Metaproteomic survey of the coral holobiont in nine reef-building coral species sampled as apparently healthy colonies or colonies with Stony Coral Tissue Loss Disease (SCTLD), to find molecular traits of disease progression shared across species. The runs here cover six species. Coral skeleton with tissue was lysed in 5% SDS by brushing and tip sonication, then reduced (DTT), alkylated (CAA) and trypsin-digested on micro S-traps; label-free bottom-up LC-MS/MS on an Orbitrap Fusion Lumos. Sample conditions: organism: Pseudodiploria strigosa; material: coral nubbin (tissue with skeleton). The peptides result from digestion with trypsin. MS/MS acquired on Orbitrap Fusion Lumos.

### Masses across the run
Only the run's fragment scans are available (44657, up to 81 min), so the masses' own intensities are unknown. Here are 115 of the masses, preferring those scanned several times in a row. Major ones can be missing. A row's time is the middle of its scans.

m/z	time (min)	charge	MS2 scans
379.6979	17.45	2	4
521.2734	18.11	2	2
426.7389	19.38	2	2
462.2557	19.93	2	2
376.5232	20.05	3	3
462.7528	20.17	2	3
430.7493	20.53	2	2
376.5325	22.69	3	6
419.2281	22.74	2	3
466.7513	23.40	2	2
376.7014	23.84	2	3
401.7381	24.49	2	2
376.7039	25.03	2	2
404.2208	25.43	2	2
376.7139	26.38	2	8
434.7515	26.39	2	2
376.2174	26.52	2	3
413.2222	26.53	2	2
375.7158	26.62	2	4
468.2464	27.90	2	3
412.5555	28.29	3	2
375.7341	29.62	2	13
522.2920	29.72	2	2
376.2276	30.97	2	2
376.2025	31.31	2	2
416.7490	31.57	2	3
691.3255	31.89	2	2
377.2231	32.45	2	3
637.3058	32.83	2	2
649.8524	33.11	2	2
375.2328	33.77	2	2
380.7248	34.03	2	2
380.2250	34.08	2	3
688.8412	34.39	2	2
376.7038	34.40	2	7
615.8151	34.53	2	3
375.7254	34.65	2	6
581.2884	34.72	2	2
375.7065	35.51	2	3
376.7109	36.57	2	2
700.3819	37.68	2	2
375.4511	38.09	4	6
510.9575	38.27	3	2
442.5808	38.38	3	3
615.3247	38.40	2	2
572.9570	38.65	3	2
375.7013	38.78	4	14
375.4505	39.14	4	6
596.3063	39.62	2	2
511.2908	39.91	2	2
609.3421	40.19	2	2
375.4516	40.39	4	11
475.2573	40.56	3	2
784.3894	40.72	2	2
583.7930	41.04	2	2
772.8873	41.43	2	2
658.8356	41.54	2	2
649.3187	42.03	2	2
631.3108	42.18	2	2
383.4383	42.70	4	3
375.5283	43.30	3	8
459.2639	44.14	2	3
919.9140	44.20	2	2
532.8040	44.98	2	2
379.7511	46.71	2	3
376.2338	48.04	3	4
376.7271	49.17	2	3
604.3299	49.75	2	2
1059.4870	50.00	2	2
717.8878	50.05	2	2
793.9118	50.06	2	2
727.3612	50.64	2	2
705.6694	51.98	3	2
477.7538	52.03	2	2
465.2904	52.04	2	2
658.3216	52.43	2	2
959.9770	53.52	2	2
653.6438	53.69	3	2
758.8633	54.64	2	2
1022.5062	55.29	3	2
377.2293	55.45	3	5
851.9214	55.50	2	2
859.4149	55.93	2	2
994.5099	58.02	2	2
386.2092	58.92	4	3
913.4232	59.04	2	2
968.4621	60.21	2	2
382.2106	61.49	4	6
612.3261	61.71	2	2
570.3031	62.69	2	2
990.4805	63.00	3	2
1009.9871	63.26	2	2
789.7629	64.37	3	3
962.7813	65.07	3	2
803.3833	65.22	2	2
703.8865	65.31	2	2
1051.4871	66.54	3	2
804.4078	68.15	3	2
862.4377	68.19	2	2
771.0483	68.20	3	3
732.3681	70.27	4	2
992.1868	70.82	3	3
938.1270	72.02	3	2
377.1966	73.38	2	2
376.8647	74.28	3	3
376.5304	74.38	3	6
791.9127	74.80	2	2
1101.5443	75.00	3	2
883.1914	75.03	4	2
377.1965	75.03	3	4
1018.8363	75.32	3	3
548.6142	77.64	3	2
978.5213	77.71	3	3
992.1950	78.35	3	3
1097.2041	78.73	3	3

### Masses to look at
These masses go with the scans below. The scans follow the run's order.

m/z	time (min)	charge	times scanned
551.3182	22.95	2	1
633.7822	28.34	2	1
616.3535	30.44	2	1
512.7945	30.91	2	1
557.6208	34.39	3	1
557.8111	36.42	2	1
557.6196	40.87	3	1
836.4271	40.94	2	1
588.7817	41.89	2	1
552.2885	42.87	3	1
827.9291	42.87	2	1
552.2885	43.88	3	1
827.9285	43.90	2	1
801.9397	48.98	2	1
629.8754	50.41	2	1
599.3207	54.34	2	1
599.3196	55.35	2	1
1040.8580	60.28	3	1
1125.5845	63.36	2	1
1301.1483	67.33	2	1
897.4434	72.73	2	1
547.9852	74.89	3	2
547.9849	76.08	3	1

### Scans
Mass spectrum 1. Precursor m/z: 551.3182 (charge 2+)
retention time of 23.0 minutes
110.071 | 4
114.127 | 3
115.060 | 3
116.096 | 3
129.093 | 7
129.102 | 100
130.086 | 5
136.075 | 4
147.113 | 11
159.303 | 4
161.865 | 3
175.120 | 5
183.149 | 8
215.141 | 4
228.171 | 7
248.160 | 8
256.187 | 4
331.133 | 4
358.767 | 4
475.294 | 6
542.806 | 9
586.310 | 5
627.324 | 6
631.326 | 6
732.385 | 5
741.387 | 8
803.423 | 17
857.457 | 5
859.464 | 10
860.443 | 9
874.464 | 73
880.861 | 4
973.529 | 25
What each peak is: 147.113 y(1); 248.160 y(2); 475.294 y(4); 732.385 y(6); 803.423 y(7); 874.464 y(8); 973.529 y(9); 228.171 b(2); 741.387 b(7); 129.102 y(1)-18; 130.086 y(1)-17; 542.806 precursor-17^2; 215.141 internal LT
Sequence: KVAAEQNLTK
Probability: 99%
Could also be: n/a

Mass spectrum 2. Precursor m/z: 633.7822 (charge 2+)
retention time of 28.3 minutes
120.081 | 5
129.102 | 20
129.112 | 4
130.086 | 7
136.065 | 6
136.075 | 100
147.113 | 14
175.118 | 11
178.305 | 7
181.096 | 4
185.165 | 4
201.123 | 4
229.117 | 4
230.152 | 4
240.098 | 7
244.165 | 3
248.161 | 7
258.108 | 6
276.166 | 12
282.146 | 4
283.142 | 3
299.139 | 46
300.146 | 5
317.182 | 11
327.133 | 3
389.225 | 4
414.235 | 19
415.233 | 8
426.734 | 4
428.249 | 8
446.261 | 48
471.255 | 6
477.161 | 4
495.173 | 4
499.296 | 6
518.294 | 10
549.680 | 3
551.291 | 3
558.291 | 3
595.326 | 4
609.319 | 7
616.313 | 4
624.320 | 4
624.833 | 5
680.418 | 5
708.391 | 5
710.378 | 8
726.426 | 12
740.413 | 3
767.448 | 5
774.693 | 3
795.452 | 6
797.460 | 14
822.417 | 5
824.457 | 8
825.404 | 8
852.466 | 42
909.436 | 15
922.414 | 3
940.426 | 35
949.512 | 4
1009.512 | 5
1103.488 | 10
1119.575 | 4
What each peak is: 147.113 y(1); 248.161 y(2); 446.261 y(4); 609.319 y(5); 710.378 y(6); 825.404 y(7); 940.426 y(8); 1103.488 y(9); 327.133 b(2); 129.102 y(1)-18; 130.086 y(1)-17; 230.152 y(2)-18; 428.249 y(4)-18; 922.414 y(8)-18; 299.139 a(2); 495.173 internal YDDT; 136.075 immonium Y
Sequence: YYDDTYPTTK
Probability: 99%
Could also be: n/a

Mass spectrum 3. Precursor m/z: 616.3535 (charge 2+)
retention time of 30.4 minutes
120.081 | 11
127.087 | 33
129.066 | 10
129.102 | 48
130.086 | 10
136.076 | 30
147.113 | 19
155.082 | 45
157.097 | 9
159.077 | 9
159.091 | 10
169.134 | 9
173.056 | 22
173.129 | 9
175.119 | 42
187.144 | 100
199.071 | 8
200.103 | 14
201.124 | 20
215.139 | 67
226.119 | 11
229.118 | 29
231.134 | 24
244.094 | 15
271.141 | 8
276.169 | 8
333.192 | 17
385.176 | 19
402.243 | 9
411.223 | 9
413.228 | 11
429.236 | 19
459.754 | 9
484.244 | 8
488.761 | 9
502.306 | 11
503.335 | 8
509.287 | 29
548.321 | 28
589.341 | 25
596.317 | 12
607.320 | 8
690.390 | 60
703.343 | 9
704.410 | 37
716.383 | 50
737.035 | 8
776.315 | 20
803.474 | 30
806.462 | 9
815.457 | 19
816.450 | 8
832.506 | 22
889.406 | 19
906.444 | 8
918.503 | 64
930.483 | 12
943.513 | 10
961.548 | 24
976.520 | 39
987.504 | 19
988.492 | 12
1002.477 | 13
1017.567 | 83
What each peak is: 175.119 y(1); 502.306 y(4); 589.341 y(5); 690.390 y(6); 803.474 y(7); 402.243 y(7)^2; 918.503 y(8); 459.754 y(8)^2; 1017.567 y(9); 509.287 y(9)^2; 215.139 b(2); 429.236 b(4); 411.223 b(4)-18; 187.144 a(2)
Sequence: TIVDITSAKQR
Probability: 99%
Could also be: n/a

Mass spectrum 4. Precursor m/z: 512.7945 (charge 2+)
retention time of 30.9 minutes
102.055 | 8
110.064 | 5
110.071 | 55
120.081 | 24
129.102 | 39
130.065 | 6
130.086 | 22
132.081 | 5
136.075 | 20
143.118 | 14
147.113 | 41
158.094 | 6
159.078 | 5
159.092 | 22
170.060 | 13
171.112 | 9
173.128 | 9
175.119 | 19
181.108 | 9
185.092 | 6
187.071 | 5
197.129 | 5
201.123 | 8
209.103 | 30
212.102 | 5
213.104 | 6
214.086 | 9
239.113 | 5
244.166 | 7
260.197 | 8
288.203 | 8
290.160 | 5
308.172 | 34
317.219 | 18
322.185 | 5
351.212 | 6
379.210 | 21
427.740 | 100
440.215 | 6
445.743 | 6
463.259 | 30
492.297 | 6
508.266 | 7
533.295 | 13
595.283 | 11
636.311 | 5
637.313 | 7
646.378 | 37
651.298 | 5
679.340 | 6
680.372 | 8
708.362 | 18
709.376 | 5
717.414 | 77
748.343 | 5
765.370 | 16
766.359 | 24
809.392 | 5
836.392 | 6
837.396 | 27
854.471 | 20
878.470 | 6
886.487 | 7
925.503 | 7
What each peak is: 147.113 y(1); 260.197 y(2); 317.219 y(3); 533.295 y(5); 646.378 y(6); 717.414 y(7); 854.471 y(8); 427.740 y(8)^2; 925.503 y(9); 463.259 y(9)^2; 171.112 b(2); 308.172 b(3); 379.210 b(4); 492.297 b(5); 708.362 b(7); 878.470 b(9); 129.102 y(1)-18; 130.086 y(1)-17; 290.160 b(3)-18; 143.118 a(2); 351.212 a(4); 680.372 a(7); 159.078 internal EG-28; 173.128 internal LS-28; 181.108 internal AH-28; 187.071 internal EG; 201.123 internal LS; 209.103 internal AH; 322.185 internal HAL; 102.055 immonium E; 110.071 immonium H
Sequence: VAHALSEGLK
Probability: 99%
Could also be: n/a

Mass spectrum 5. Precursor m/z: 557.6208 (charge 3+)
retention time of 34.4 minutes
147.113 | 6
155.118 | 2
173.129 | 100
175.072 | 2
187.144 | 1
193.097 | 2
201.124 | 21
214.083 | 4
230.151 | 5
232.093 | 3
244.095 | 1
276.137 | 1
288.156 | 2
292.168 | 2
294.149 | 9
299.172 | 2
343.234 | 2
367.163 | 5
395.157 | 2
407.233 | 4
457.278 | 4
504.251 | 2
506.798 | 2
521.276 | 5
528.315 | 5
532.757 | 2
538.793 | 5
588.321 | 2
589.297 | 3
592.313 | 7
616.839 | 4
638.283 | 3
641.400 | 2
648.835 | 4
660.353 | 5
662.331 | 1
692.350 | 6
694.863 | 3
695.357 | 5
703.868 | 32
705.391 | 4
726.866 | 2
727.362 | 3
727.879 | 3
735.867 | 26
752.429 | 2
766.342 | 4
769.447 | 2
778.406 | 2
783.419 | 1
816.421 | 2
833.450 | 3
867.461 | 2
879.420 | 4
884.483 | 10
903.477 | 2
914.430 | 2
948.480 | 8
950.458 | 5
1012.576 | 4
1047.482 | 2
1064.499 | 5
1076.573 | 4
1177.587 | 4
What each peak is: 147.113 y(1); 294.149 y(2); 407.233 y(3); 521.276 y(4); 592.313 y(5); 705.391 y(6); 833.450 y(7); 948.480 y(8); 1076.573 y(9); 538.793 y(9)^2; 648.835 y(11)^2; 692.350 y(12)^2; 735.867 y(13)^2; 201.124 b(2); 288.156 b(3); 230.151 y(2)-64; 276.137 y(2)-18; 343.234 y(3)-64; 457.278 y(4)-64; 504.251 y(4)-17; 528.315 y(5)-64; 641.400 y(6)-64; 884.483 y(8)-64; 1012.576 y(9)-64; 616.839 y(11)-64^2; 660.353 y(12)-64^2; 703.868 y(13)-64^2; 726.866 y(13)-18^2; 173.129 a(2); 175.072 internal SS; 214.083 internal SSG-18; 232.093 internal SSG; 244.095 internal DQ; 292.168 internal YK; 299.172 internal LAN; 395.157 internal SSGY; 727.362 y(13)-18^2 13C
Sequence: TVSSGYKDQLANLM[Oxidation]K
Probability: 99%
Could also be: n/a

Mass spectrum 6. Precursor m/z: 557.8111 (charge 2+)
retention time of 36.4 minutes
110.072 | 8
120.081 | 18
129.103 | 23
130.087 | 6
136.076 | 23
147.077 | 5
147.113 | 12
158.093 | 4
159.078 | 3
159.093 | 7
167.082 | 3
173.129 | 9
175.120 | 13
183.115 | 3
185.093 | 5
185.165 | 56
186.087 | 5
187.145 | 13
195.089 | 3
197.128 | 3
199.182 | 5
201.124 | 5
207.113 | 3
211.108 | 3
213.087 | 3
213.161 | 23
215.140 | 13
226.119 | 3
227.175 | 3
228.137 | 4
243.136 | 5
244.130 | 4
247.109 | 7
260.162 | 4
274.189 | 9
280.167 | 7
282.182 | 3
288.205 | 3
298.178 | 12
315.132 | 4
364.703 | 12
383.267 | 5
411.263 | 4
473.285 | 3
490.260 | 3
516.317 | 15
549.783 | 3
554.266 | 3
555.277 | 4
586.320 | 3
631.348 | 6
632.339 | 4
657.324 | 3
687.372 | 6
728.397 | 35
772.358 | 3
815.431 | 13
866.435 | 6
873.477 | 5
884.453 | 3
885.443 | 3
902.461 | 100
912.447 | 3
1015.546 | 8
What each peak is: 175.120 y(1); 274.189 y(2); 516.317 y(4); 631.348 y(5); 728.397 y(6); 364.703 y(6)^2; 815.431 y(7); 902.461 y(8); 1015.546 y(9); 213.161 b(2); 158.093 y(1)-17; 884.453 y(8)-18; 885.443 y(8)-17; 282.182 b(3)-18; 185.165 a(2); 167.082 internal SP-18; 173.129 internal LS-28; 183.115 internal LS-18; 185.093 internal SP; 201.124 internal LS; 213.087 internal PD; 215.140 internal LE-28; 243.136 internal LE
Sequence: VLSSPDLEVR
Probability: 99%
Could also be: n/a

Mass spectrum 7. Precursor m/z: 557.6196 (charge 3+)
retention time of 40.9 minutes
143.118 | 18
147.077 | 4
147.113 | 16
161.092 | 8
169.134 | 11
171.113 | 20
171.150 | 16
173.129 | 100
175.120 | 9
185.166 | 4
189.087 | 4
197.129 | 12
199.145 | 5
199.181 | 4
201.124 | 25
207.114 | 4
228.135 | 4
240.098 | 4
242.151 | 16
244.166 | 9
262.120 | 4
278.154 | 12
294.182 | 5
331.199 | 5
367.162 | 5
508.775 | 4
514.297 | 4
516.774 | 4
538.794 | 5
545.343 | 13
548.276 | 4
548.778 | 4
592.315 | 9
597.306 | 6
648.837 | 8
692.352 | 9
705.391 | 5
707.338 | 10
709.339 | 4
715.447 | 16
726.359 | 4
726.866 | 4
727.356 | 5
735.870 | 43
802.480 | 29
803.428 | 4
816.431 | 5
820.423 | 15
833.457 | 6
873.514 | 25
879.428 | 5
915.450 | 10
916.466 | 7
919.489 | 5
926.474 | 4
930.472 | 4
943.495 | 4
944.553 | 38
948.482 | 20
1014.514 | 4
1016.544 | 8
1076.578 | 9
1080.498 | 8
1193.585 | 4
The same precursor as scan 5, but 6 min later. Recurring here: scan 5's y(6), y(7), y(8), y(9), y(9)^2, y(11)^2, y(12)^2 and y(13)^2.
What each peak is: 147.113 y(1); 592.315 y(5); 705.391 y(6); 833.457 y(7); 948.482 y(8); 1076.578 y(9); 538.794 y(9)^2; 648.837 y(11)^2; 692.352 y(12)^2; 735.870 y(13)^2; 201.124 b(2); 816.431 y(7)-17; 930.472 y(8)-18; 726.866 y(13)-18^2; 727.356 y(13)-17^2; 173.129 a(2)
Sequence: TVSSGYKDQLANLM[Oxidation]K
Probability: 99%
Could also be: n/a

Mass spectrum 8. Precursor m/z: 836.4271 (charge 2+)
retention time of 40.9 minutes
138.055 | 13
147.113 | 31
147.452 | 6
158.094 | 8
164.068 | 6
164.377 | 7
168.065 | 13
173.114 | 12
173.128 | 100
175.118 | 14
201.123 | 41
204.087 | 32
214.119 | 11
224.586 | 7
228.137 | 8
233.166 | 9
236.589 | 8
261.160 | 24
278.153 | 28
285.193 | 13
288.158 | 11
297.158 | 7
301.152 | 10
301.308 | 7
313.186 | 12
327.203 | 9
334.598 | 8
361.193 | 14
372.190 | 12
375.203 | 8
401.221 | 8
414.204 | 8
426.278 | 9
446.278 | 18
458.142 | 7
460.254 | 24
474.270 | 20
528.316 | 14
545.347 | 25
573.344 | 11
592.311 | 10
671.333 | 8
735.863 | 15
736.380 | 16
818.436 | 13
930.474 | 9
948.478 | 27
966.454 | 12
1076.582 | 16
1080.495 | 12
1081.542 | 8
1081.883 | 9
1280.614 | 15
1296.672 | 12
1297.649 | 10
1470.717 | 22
What each peak is: 147.113 y(1); 592.311 y(5); 948.478 y(8); 1076.582 y(9); 1296.672 y(11); 1470.717 y(13); 735.863 y(13)^2; 201.123 b(2); 288.158 b(3); 966.454 b(9); 528.316 y(5)-64; 930.474 y(8)-18; 414.204 b(5)-18; 173.128 a(2); 313.186 internal QLA; 372.190 internal KDQ
Sequence: TVSSGYKDQLANLM[Oxidation]K as its M+1 isotope
Probability: 99%
Could also be: n/a

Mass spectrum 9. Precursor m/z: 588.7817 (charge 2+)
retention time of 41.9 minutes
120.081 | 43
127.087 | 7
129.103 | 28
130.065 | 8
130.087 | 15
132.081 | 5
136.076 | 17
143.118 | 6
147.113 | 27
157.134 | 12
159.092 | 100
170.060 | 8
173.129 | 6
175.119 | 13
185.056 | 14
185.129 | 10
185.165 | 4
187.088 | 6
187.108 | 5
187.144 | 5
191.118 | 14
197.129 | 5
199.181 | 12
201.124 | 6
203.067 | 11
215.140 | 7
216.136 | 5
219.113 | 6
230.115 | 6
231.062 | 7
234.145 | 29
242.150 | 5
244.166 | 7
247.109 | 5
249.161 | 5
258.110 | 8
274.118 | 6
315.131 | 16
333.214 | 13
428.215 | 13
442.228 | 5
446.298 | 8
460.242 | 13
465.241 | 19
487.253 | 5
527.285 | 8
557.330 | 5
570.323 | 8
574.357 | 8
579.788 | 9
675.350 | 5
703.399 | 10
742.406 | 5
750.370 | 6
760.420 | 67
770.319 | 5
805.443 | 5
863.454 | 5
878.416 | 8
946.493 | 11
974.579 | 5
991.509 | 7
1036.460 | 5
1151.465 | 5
What each peak is: 147.113 y(1); 234.145 y(2); 333.214 y(3); 446.298 y(4); 574.357 y(5); 703.399 y(6); 760.420 y(7); 946.493 y(8); 231.062 b(2); 129.103 y(1)-18; 130.087 y(1)-17; 216.136 y(2)-18; 557.330 y(5)-17; 742.406 y(7)-18; 465.241 y(8)-17^2; 203.067 a(2); 187.108 internal VS; 230.115 internal EQ-28; 242.150 internal QL; 258.110 internal EQ; 315.131 internal GEQ; 428.215 internal GEQL; 159.092 immonium W
Sequence: DDWGEQLVSK
Probability: 99%
Could also be: n/a

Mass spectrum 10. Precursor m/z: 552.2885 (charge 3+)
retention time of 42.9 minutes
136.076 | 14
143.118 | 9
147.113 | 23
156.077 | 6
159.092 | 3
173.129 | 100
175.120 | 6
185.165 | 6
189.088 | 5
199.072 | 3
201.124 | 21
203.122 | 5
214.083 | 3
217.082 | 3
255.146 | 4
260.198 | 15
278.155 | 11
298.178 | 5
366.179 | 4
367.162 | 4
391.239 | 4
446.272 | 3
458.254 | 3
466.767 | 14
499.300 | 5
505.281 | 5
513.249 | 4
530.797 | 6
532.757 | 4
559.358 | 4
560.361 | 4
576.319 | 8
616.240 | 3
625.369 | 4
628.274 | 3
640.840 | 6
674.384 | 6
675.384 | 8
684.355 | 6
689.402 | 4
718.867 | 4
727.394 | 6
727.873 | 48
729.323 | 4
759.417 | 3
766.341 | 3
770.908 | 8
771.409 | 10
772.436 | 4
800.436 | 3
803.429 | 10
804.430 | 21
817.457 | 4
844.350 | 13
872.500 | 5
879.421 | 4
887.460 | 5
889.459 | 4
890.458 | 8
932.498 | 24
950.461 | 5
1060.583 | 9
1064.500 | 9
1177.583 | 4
Against scan 7, this peptide measures about 15.99 Da lighter. Shared peaks include scan 7's b(2) and y(1). Shifted by that mass: that scan's y(5) to 576.319, y(6) to 689.402, y(7) to 817.457, y(8) to 932.498, y(9) to 1060.583.
What each peak is: 147.113 y(1); 278.155 y(2); 391.239 y(3); 505.281 y(4); 576.319 y(5); 689.402 y(6); 817.457 y(7); 932.498 y(8); 1060.583 y(9); 530.797 y(9)^2; 640.840 y(11)^2; 684.355 y(12)^2; 727.873 y(13)^2; 201.124 b(2); 800.436 y(7)-17; 718.867 y(13)-18^2; 173.129 a(2); 136.076 immonium Y
Sequence: TVSSGYKDQLANLMK
Probability: 99%
Could also be: n/a

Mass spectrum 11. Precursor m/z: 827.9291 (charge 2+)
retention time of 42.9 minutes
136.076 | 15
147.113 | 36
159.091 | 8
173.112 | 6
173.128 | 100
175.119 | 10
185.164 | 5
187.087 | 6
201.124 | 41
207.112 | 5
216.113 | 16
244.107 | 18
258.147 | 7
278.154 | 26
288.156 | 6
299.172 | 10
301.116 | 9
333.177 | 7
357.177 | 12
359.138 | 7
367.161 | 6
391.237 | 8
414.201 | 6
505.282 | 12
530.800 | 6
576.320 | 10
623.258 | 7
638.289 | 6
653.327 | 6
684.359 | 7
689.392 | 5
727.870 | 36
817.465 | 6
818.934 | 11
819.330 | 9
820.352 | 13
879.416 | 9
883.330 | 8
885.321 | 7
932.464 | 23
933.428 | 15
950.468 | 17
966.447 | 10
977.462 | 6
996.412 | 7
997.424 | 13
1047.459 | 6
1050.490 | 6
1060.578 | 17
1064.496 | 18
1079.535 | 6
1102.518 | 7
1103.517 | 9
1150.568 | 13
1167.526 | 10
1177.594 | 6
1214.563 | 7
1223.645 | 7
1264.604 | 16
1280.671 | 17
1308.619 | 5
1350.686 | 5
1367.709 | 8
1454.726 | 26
The same neutral mass as scan 10, in a different charge state and at about the same time. Recurring here: that scan's y(4), y(5), y(6), y(7), y(9), y(9)^2, y(12)^2 and y(13)^2.
What each peak is: 147.113 y(1); 278.154 y(2); 391.237 y(3); 505.282 y(4); 576.320 y(5); 689.392 y(6); 817.465 y(7); 1060.578 y(9); 530.800 y(9)^2; 1223.645 y(10); 1280.671 y(11); 1367.709 y(12); 684.359 y(12)^2; 1454.726 y(13); 727.870 y(13)^2; 201.124 b(2); 288.156 b(3); 966.447 b(9); 1079.535 b(10); 1150.568 b(11); 1264.604 b(12); 1350.686 y(12)-17; 357.177 b(4)-18; 414.201 b(5)-18; 173.128 a(2); 818.934 precursor-18^2; 299.172 internal LAN; 136.076 immonium Y
Sequence: TVSSGYKDQLANLMK
Probability: 99%
Could also be: n/a

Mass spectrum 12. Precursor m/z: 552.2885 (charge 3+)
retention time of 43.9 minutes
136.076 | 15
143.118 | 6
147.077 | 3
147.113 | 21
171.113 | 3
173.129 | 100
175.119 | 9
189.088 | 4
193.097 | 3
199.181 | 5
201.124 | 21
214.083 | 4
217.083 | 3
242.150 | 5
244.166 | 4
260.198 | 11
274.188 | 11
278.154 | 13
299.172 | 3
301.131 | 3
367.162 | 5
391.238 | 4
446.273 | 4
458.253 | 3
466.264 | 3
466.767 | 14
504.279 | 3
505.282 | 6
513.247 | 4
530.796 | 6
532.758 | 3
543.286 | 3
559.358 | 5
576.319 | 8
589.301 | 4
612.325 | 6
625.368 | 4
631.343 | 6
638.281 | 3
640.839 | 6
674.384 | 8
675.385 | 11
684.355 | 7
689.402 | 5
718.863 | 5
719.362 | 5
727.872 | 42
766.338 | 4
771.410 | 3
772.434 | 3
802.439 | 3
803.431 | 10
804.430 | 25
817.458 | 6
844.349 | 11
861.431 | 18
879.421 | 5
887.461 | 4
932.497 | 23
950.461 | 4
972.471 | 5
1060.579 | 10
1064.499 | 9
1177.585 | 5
Same precursor as scan 10. Shared peaks include that scan's y(6), y(7), y(8), y(9), y(9)^2, y(11)^2, y(12)^2 and y(13)^2.
What each peak is: 147.113 y(1); 278.154 y(2); 391.238 y(3); 505.282 y(4); 576.319 y(5); 689.402 y(6); 817.458 y(7); 932.497 y(8); 1060.579 y(9); 530.796 y(9)^2; 612.325 y(10)^2; 640.839 y(11)^2; 684.355 y(12)^2; 727.872 y(13)^2; 201.124 b(2); 718.863 y(13)-18^2; 719.362 y(13)-17^2; 173.129 a(2); 242.150 internal QL; 299.172 internal LAN; 136.076 immonium Y
Sequence: TVSSGYKDQLANLMK
Probability: 99%
Could also be: n/a

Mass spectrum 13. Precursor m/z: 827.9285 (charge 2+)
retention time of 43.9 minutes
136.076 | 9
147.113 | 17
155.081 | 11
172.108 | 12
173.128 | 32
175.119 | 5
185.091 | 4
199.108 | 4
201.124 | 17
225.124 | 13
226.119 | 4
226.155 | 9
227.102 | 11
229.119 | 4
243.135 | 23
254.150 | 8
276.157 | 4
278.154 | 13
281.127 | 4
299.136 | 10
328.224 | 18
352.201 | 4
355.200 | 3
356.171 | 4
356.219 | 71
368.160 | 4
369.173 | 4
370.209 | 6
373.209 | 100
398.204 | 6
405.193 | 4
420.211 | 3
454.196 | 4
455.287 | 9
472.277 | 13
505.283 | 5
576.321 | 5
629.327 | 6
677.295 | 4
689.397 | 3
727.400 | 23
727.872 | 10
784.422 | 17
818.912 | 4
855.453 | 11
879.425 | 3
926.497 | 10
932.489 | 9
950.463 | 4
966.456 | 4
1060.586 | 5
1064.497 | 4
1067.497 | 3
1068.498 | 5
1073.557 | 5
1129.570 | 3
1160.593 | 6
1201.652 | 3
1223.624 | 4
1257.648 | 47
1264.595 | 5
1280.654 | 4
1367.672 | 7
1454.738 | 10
The same precursor as scan 11. Recurring here: that scan's y(4), y(5), y(6), y(9), y(10), y(11), y(13) and y(13)^2.
What each peak is: 147.113 y(1); 278.154 y(2); 505.283 y(4); 576.321 y(5); 689.397 y(6); 932.489 y(8); 1060.586 y(9); 1223.624 y(10); 1280.654 y(11); 1367.672 y(12); 1454.738 y(13); 727.872 y(13)^2; 201.124 b(2); 966.456 b(9); 1264.595 b(12); 173.128 a(2); 818.912 precursor-18^2; 136.076 immonium Y
Sequence: TVSSGYKDQLANLMK
Probability: 99%
Could also be: n/a

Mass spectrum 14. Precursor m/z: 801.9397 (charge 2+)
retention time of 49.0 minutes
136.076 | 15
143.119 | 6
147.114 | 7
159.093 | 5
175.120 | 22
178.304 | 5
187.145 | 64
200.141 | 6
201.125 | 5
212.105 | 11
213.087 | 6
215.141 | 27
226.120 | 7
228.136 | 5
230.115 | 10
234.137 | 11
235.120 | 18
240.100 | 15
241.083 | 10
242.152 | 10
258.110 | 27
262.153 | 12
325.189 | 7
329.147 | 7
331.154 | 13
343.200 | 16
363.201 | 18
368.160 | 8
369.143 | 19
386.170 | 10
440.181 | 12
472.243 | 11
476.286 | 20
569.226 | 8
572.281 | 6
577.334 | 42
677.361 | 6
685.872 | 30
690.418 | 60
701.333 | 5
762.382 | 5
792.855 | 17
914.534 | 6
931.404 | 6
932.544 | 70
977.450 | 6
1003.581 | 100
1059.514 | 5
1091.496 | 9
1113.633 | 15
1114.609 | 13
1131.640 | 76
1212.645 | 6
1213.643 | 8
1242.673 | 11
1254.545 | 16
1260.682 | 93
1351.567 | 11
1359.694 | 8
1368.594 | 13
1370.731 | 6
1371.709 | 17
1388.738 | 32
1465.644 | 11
What each peak is: 175.120 y(1); 262.153 y(2); 363.201 y(3); 476.286 y(4); 577.334 y(5); 690.418 y(6); 932.544 y(8); 1003.581 y(9); 1131.640 y(10); 1260.682 y(11); 1388.738 y(12); 215.141 b(2); 343.200 b(3); 472.243 b(4); 914.534 y(8)-18; 1113.633 y(10)-18; 1114.609 y(10)-17; 1242.673 y(11)-18; 1370.731 y(12)-18; 1371.709 y(12)-17; 685.872 y(12)-18^2; 325.189 b(3)-18; 187.145 a(2); 230.115 internal QE-28; 240.100 internal QE-18; 242.152 internal LQ; 258.110 internal QE; 329.147 internal EQA; 368.160 internal QEQ-18; 386.170 internal QEQ
Sequence: TLQEQAE[Methyl]VLTLTSR
Probability: 90%
Could also be: n/a

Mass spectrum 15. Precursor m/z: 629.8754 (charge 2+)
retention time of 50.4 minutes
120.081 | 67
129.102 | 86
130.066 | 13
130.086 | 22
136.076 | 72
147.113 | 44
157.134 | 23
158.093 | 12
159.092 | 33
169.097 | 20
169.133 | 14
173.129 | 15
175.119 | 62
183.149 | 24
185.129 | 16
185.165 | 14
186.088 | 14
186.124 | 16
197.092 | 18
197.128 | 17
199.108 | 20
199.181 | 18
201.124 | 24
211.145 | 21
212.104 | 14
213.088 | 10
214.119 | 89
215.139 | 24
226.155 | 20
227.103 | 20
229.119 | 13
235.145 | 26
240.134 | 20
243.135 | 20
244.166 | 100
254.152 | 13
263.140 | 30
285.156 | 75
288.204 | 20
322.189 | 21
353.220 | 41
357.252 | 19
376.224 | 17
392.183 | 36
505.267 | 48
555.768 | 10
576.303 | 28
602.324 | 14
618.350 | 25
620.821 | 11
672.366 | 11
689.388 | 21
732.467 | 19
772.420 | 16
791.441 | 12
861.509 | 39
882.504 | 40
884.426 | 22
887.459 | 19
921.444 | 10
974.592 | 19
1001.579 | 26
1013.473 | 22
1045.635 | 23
What each peak is: 147.113 y(1); 244.166 y(2); 357.252 y(3); 732.467 y(6); 861.509 y(7); 974.592 y(8); 1045.635 y(9); 214.119 b(2); 285.156 b(3); 129.102 y(1)-18; 130.086 y(1)-17; 226.155 y(2)-18; 197.092 b(2)-17; 186.124 a(2); 376.224 internal YVI; 392.183 internal EYV; 505.267 internal IEYV; 136.076 immonium Y
Sequence: VNAIEYVIIPK
Probability: 99%
Could also be: n/a

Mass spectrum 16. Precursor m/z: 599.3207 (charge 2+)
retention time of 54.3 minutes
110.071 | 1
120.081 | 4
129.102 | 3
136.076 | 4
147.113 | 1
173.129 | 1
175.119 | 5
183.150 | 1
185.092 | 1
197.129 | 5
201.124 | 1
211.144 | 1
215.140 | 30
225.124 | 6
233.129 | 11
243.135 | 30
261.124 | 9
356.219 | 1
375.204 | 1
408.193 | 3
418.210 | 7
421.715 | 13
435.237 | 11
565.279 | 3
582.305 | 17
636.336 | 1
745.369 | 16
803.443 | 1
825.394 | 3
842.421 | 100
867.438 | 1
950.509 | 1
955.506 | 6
What each peak is: 175.119 y(1); 435.237 y(3); 582.305 y(4); 745.369 y(5); 842.421 y(6); 421.715 y(6)^2; 955.506 y(7); 243.135 b(2); 356.219 b(3); 418.210 y(3)-17; 565.279 y(4)-17; 825.394 y(6)-17; 225.124 b(2)-18; 215.140 a(2); 183.150 internal LP-28; 211.144 internal LP; 233.129 internal PY-28; 261.124 internal PY; 408.193 internal PYF; 120.081 immonium F; 136.076 immonium Y
Sequence: ELLPYFPYR
Probability: 99%
Could also be: n/a

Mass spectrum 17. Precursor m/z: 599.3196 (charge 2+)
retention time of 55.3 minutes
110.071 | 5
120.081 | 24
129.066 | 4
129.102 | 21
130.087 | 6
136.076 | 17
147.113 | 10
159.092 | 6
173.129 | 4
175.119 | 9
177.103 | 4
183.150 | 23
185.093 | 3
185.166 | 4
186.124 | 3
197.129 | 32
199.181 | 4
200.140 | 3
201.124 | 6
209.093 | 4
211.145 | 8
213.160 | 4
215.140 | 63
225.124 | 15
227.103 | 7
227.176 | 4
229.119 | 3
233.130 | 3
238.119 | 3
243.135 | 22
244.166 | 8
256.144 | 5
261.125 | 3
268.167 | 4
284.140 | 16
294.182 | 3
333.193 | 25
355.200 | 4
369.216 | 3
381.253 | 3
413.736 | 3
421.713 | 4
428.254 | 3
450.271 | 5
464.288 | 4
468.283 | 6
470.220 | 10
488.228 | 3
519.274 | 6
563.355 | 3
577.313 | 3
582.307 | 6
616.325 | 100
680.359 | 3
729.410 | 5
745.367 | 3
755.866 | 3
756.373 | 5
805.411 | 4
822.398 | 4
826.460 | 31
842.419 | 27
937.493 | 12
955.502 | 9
The same precursor as scan 16. Recurring here: scan 16's b(2), y(1), y(4), y(5), y(6), y(6)^2 and y(7).
What each peak is: 175.119 y(1); 582.307 y(4); 745.367 y(5); 842.419 y(6); 421.713 y(6)^2; 955.502 y(7); 243.135 b(2); 616.325 b(5); 225.124 b(2)-18; 215.140 a(2); 183.150 internal LP-28; 199.181 internal LL-28; 211.145 internal LP; 227.176 internal LL; 233.130 internal PY-28; 261.125 internal PY; 120.081 immonium F; 136.076 immonium Y
Sequence: ELLPYFPYR
Probability: 99%
Could also be: n/a

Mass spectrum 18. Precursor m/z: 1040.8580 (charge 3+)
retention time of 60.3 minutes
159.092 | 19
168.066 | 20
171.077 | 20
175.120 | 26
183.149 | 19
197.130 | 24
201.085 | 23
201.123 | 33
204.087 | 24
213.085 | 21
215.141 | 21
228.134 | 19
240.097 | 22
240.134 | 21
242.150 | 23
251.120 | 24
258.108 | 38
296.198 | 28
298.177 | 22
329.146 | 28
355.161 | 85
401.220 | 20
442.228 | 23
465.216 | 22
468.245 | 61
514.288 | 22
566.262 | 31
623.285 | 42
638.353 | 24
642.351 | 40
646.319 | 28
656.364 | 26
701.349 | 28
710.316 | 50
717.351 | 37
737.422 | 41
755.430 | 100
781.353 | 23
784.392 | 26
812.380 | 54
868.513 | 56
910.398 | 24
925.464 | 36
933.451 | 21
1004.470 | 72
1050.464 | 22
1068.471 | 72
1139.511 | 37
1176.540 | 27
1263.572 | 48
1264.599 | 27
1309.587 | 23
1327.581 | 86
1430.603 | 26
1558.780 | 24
What each peak is: 465.216 y(4); 566.262 y(5); 623.285 y(6); 710.316 y(7); 781.353 y(8); 910.398 y(9); 1068.471 y(11); 1139.511 y(12); 1327.581 y(14); 201.123 b(2); 514.288 b(5); 642.351 b(6); 755.430 b(7); 868.513 b(8); 646.319 y(7)-64; 717.351 y(8)-64; 1004.470 y(11)-64; 1050.464 y(11)-18; 1309.587 y(14)-18; 296.198 b(3)-18; 737.422 b(7)-18; 197.130 internal TL-18; 215.141 internal TL; 240.097 internal EQ-18; 240.134 internal PAA; 242.150 internal QI; 258.108 internal EQ; 329.146 internal AEQ; 355.161 internal PAAD; 442.228 internal LAEQ; 468.245 internal PAADL
Sequence: VTLAEQIIPAADLSEQISTAGTEASGTGNM[Oxidation]K as its M+1 isotope
Probability: 90%
Could also be: n/a

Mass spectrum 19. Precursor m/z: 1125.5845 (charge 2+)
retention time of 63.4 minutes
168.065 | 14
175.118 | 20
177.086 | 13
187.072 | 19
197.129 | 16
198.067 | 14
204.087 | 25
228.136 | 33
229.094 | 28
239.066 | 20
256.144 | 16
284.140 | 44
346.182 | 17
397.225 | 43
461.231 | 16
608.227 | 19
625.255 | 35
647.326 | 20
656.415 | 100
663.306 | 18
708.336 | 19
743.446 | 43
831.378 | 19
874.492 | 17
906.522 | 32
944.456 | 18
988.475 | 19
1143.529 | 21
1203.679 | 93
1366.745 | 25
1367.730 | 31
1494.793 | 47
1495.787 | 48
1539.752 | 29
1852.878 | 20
What each peak is: 656.415 y(5); 743.446 y(6); 1203.679 y(10); 1366.745 y(11); 1494.793 y(13); 187.072 b(2); 625.255 b(6)-17; 228.136 internal LN; 229.094 internal NN; 256.144 internal PW-28; 284.140 internal PW; 397.225 internal PWL; 1495.787 y(13) 13C
Sequence: GELNNNLGAYPSIYSPWLIK as its M+1 isotope
Probability: 75%
Could also be: GELNN[Deamidated]NLGAYPSIYSPWLIK - 5%
A deamidated peptide is hard to tell from a heavier isotope of the unmodified one.

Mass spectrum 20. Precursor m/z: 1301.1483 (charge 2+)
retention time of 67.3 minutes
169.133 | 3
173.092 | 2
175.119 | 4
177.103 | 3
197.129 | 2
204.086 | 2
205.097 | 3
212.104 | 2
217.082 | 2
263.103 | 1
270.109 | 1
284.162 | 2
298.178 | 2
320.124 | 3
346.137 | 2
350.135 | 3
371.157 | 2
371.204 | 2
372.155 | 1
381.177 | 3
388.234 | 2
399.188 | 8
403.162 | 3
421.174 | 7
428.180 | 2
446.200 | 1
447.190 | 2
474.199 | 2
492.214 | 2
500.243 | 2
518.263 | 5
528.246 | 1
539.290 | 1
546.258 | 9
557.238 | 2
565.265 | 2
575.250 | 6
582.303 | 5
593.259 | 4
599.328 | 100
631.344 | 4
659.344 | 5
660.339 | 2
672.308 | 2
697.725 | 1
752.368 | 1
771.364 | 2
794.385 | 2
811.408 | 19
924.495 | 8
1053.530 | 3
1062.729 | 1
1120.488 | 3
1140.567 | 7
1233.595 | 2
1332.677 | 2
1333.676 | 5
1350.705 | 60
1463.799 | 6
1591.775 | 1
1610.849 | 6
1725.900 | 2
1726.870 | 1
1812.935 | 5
What each peak is: 175.119 y(1); 388.234 y(3); 811.408 y(7); 924.495 y(8); 205.097 b(2); 320.124 b(3); 421.174 b(4); 492.214 b(5); 593.259 b(6); 371.204 y(3)-17; 582.303 y(5)-18; 794.385 y(7)-17; 403.162 b(4)-18; 474.199 b(5)-18; 575.250 b(6)-18; 672.308 b(7)-18; 771.364 b(8)-18; 177.103 a(2); 565.265 a(6); 298.178 internal TPV
Sequence: GFDTATPVGDFIPKDDIPNPDNVR as its M+1 isotope
Probability: 90%
Could also be: n/a

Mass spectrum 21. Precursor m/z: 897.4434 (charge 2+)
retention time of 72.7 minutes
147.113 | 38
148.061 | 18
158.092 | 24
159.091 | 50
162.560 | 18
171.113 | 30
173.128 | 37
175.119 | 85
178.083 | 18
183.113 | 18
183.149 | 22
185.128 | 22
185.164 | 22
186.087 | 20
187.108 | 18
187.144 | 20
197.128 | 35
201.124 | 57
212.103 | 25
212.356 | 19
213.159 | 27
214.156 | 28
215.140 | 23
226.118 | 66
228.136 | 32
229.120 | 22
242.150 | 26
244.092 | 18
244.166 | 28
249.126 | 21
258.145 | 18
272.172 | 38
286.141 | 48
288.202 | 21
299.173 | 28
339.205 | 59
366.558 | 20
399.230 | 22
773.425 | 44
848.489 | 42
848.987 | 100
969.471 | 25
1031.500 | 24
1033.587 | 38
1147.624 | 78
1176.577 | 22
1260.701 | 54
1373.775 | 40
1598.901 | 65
What each peak is: no assignments
Sequence: no reliable match

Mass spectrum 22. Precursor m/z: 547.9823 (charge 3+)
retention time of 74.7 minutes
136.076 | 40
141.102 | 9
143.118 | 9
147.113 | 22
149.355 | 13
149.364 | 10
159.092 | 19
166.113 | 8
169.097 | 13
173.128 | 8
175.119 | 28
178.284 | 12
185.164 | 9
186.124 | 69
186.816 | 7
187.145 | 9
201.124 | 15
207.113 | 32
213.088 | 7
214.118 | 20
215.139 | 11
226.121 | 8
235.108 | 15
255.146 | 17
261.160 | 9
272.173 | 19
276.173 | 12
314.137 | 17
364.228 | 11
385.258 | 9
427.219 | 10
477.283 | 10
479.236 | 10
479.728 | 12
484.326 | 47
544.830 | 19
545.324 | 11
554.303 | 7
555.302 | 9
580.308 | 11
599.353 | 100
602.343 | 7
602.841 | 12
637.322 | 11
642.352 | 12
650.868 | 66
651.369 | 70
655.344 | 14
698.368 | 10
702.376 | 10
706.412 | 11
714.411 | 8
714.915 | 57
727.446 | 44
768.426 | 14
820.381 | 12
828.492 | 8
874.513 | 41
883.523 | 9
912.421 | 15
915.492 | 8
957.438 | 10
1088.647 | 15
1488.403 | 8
What each peak is: 175.119 y(1); 272.173 y(2); 385.258 y(3); 484.326 y(4); 599.353 y(5); 727.446 y(6); 364.228 y(6)^2; 874.513 y(7); 1088.647 y(9); 544.830 y(9)^2; 602.343 y(10)^2; 650.868 y(11)^2; 714.915 y(12)^2; 214.118 b(2); 554.303 b(5); 655.344 b(6); 768.426 b(7); 915.492 b(8); 255.146 y(2)-17; 642.352 y(11)-17^2; 706.412 y(12)-17^2; 186.124 a(2); 187.145 internal TL-28; 213.088 internal PD; 215.139 internal TL; 261.160 internal LF; 276.173 internal FK; 314.137 internal PDT; 427.219 internal PDTL; 651.369 y(11)^2 13C
Sequence: NVKPDTLFKDVIPR
Probability: 99%
Could also be: n/a

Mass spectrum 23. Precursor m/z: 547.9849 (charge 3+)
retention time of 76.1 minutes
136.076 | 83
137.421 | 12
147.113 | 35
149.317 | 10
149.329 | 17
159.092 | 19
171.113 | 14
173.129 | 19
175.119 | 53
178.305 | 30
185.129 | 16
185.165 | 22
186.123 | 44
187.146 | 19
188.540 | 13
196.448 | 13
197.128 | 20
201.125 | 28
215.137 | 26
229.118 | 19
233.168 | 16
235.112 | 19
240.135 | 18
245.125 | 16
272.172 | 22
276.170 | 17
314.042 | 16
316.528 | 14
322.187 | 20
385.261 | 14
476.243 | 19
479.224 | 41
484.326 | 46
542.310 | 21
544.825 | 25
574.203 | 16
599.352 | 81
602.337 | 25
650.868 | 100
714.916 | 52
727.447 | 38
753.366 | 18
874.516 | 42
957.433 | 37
The same precursor as scan 22. The peaks in common include scan 22's y(4), y(5), y(6), y(7), y(9)^2, y(10)^2, y(11)^2 and y(12)^2.
What each peak is: 175.119 y(1); 272.172 y(2); 484.326 y(4); 599.352 y(5); 727.447 y(6); 874.516 y(7); 544.825 y(9)^2; 602.337 y(10)^2; 650.868 y(11)^2; 714.916 y(12)^2; 186.123 a(2); 542.310 precursor-17^3; 187.146 internal TL-28; 197.128 internal TL-18; 215.137 internal TL; 276.170 internal FK
Sequence: NVKPDTLFKDVIPR
Probability: 99%
Could also be: n/a

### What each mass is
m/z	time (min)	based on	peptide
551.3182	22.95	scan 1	KVAAEQNLTK
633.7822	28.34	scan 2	YYDDTYPTTK
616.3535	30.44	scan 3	TIVDITSAKQR
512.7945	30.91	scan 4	VAHALSEGLK
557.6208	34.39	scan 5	TVSSGYKDQLANLM[Oxidation]K
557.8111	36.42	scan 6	VLSSPDLEVR
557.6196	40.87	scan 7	TVSSGYKDQLANLM[Oxidation]K
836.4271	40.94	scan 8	TVSSGYKDQLANLM[Oxidation]K as its M+1 isotope
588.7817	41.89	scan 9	DDWGEQLVSK
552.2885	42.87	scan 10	TVSSGYKDQLANLMK
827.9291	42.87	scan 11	TVSSGYKDQLANLMK
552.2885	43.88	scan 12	TVSSGYKDQLANLMK
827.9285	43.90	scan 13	TVSSGYKDQLANLMK
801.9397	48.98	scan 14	TLQEQAE[Methyl]VLTLTSR
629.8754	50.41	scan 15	VNAIEYVIIPK
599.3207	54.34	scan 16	ELLPYFPYR
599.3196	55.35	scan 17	ELLPYFPYR
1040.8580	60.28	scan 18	VTLAEQIIPAADLSEQISTAGTEASGTGNM[Oxidation]K as its M+1 isotope
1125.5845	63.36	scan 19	GELNNNLGAYPSIYSPWLIK as its M+1 isotope (uncertain)
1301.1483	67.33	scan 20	GFDTATPVGDFIPKDDIPNPDNVR as its M+1 isotope
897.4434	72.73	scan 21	unlabelled
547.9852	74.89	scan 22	NVKPDTLFKDVIPR
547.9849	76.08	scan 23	NVKPDTLFKDVIPR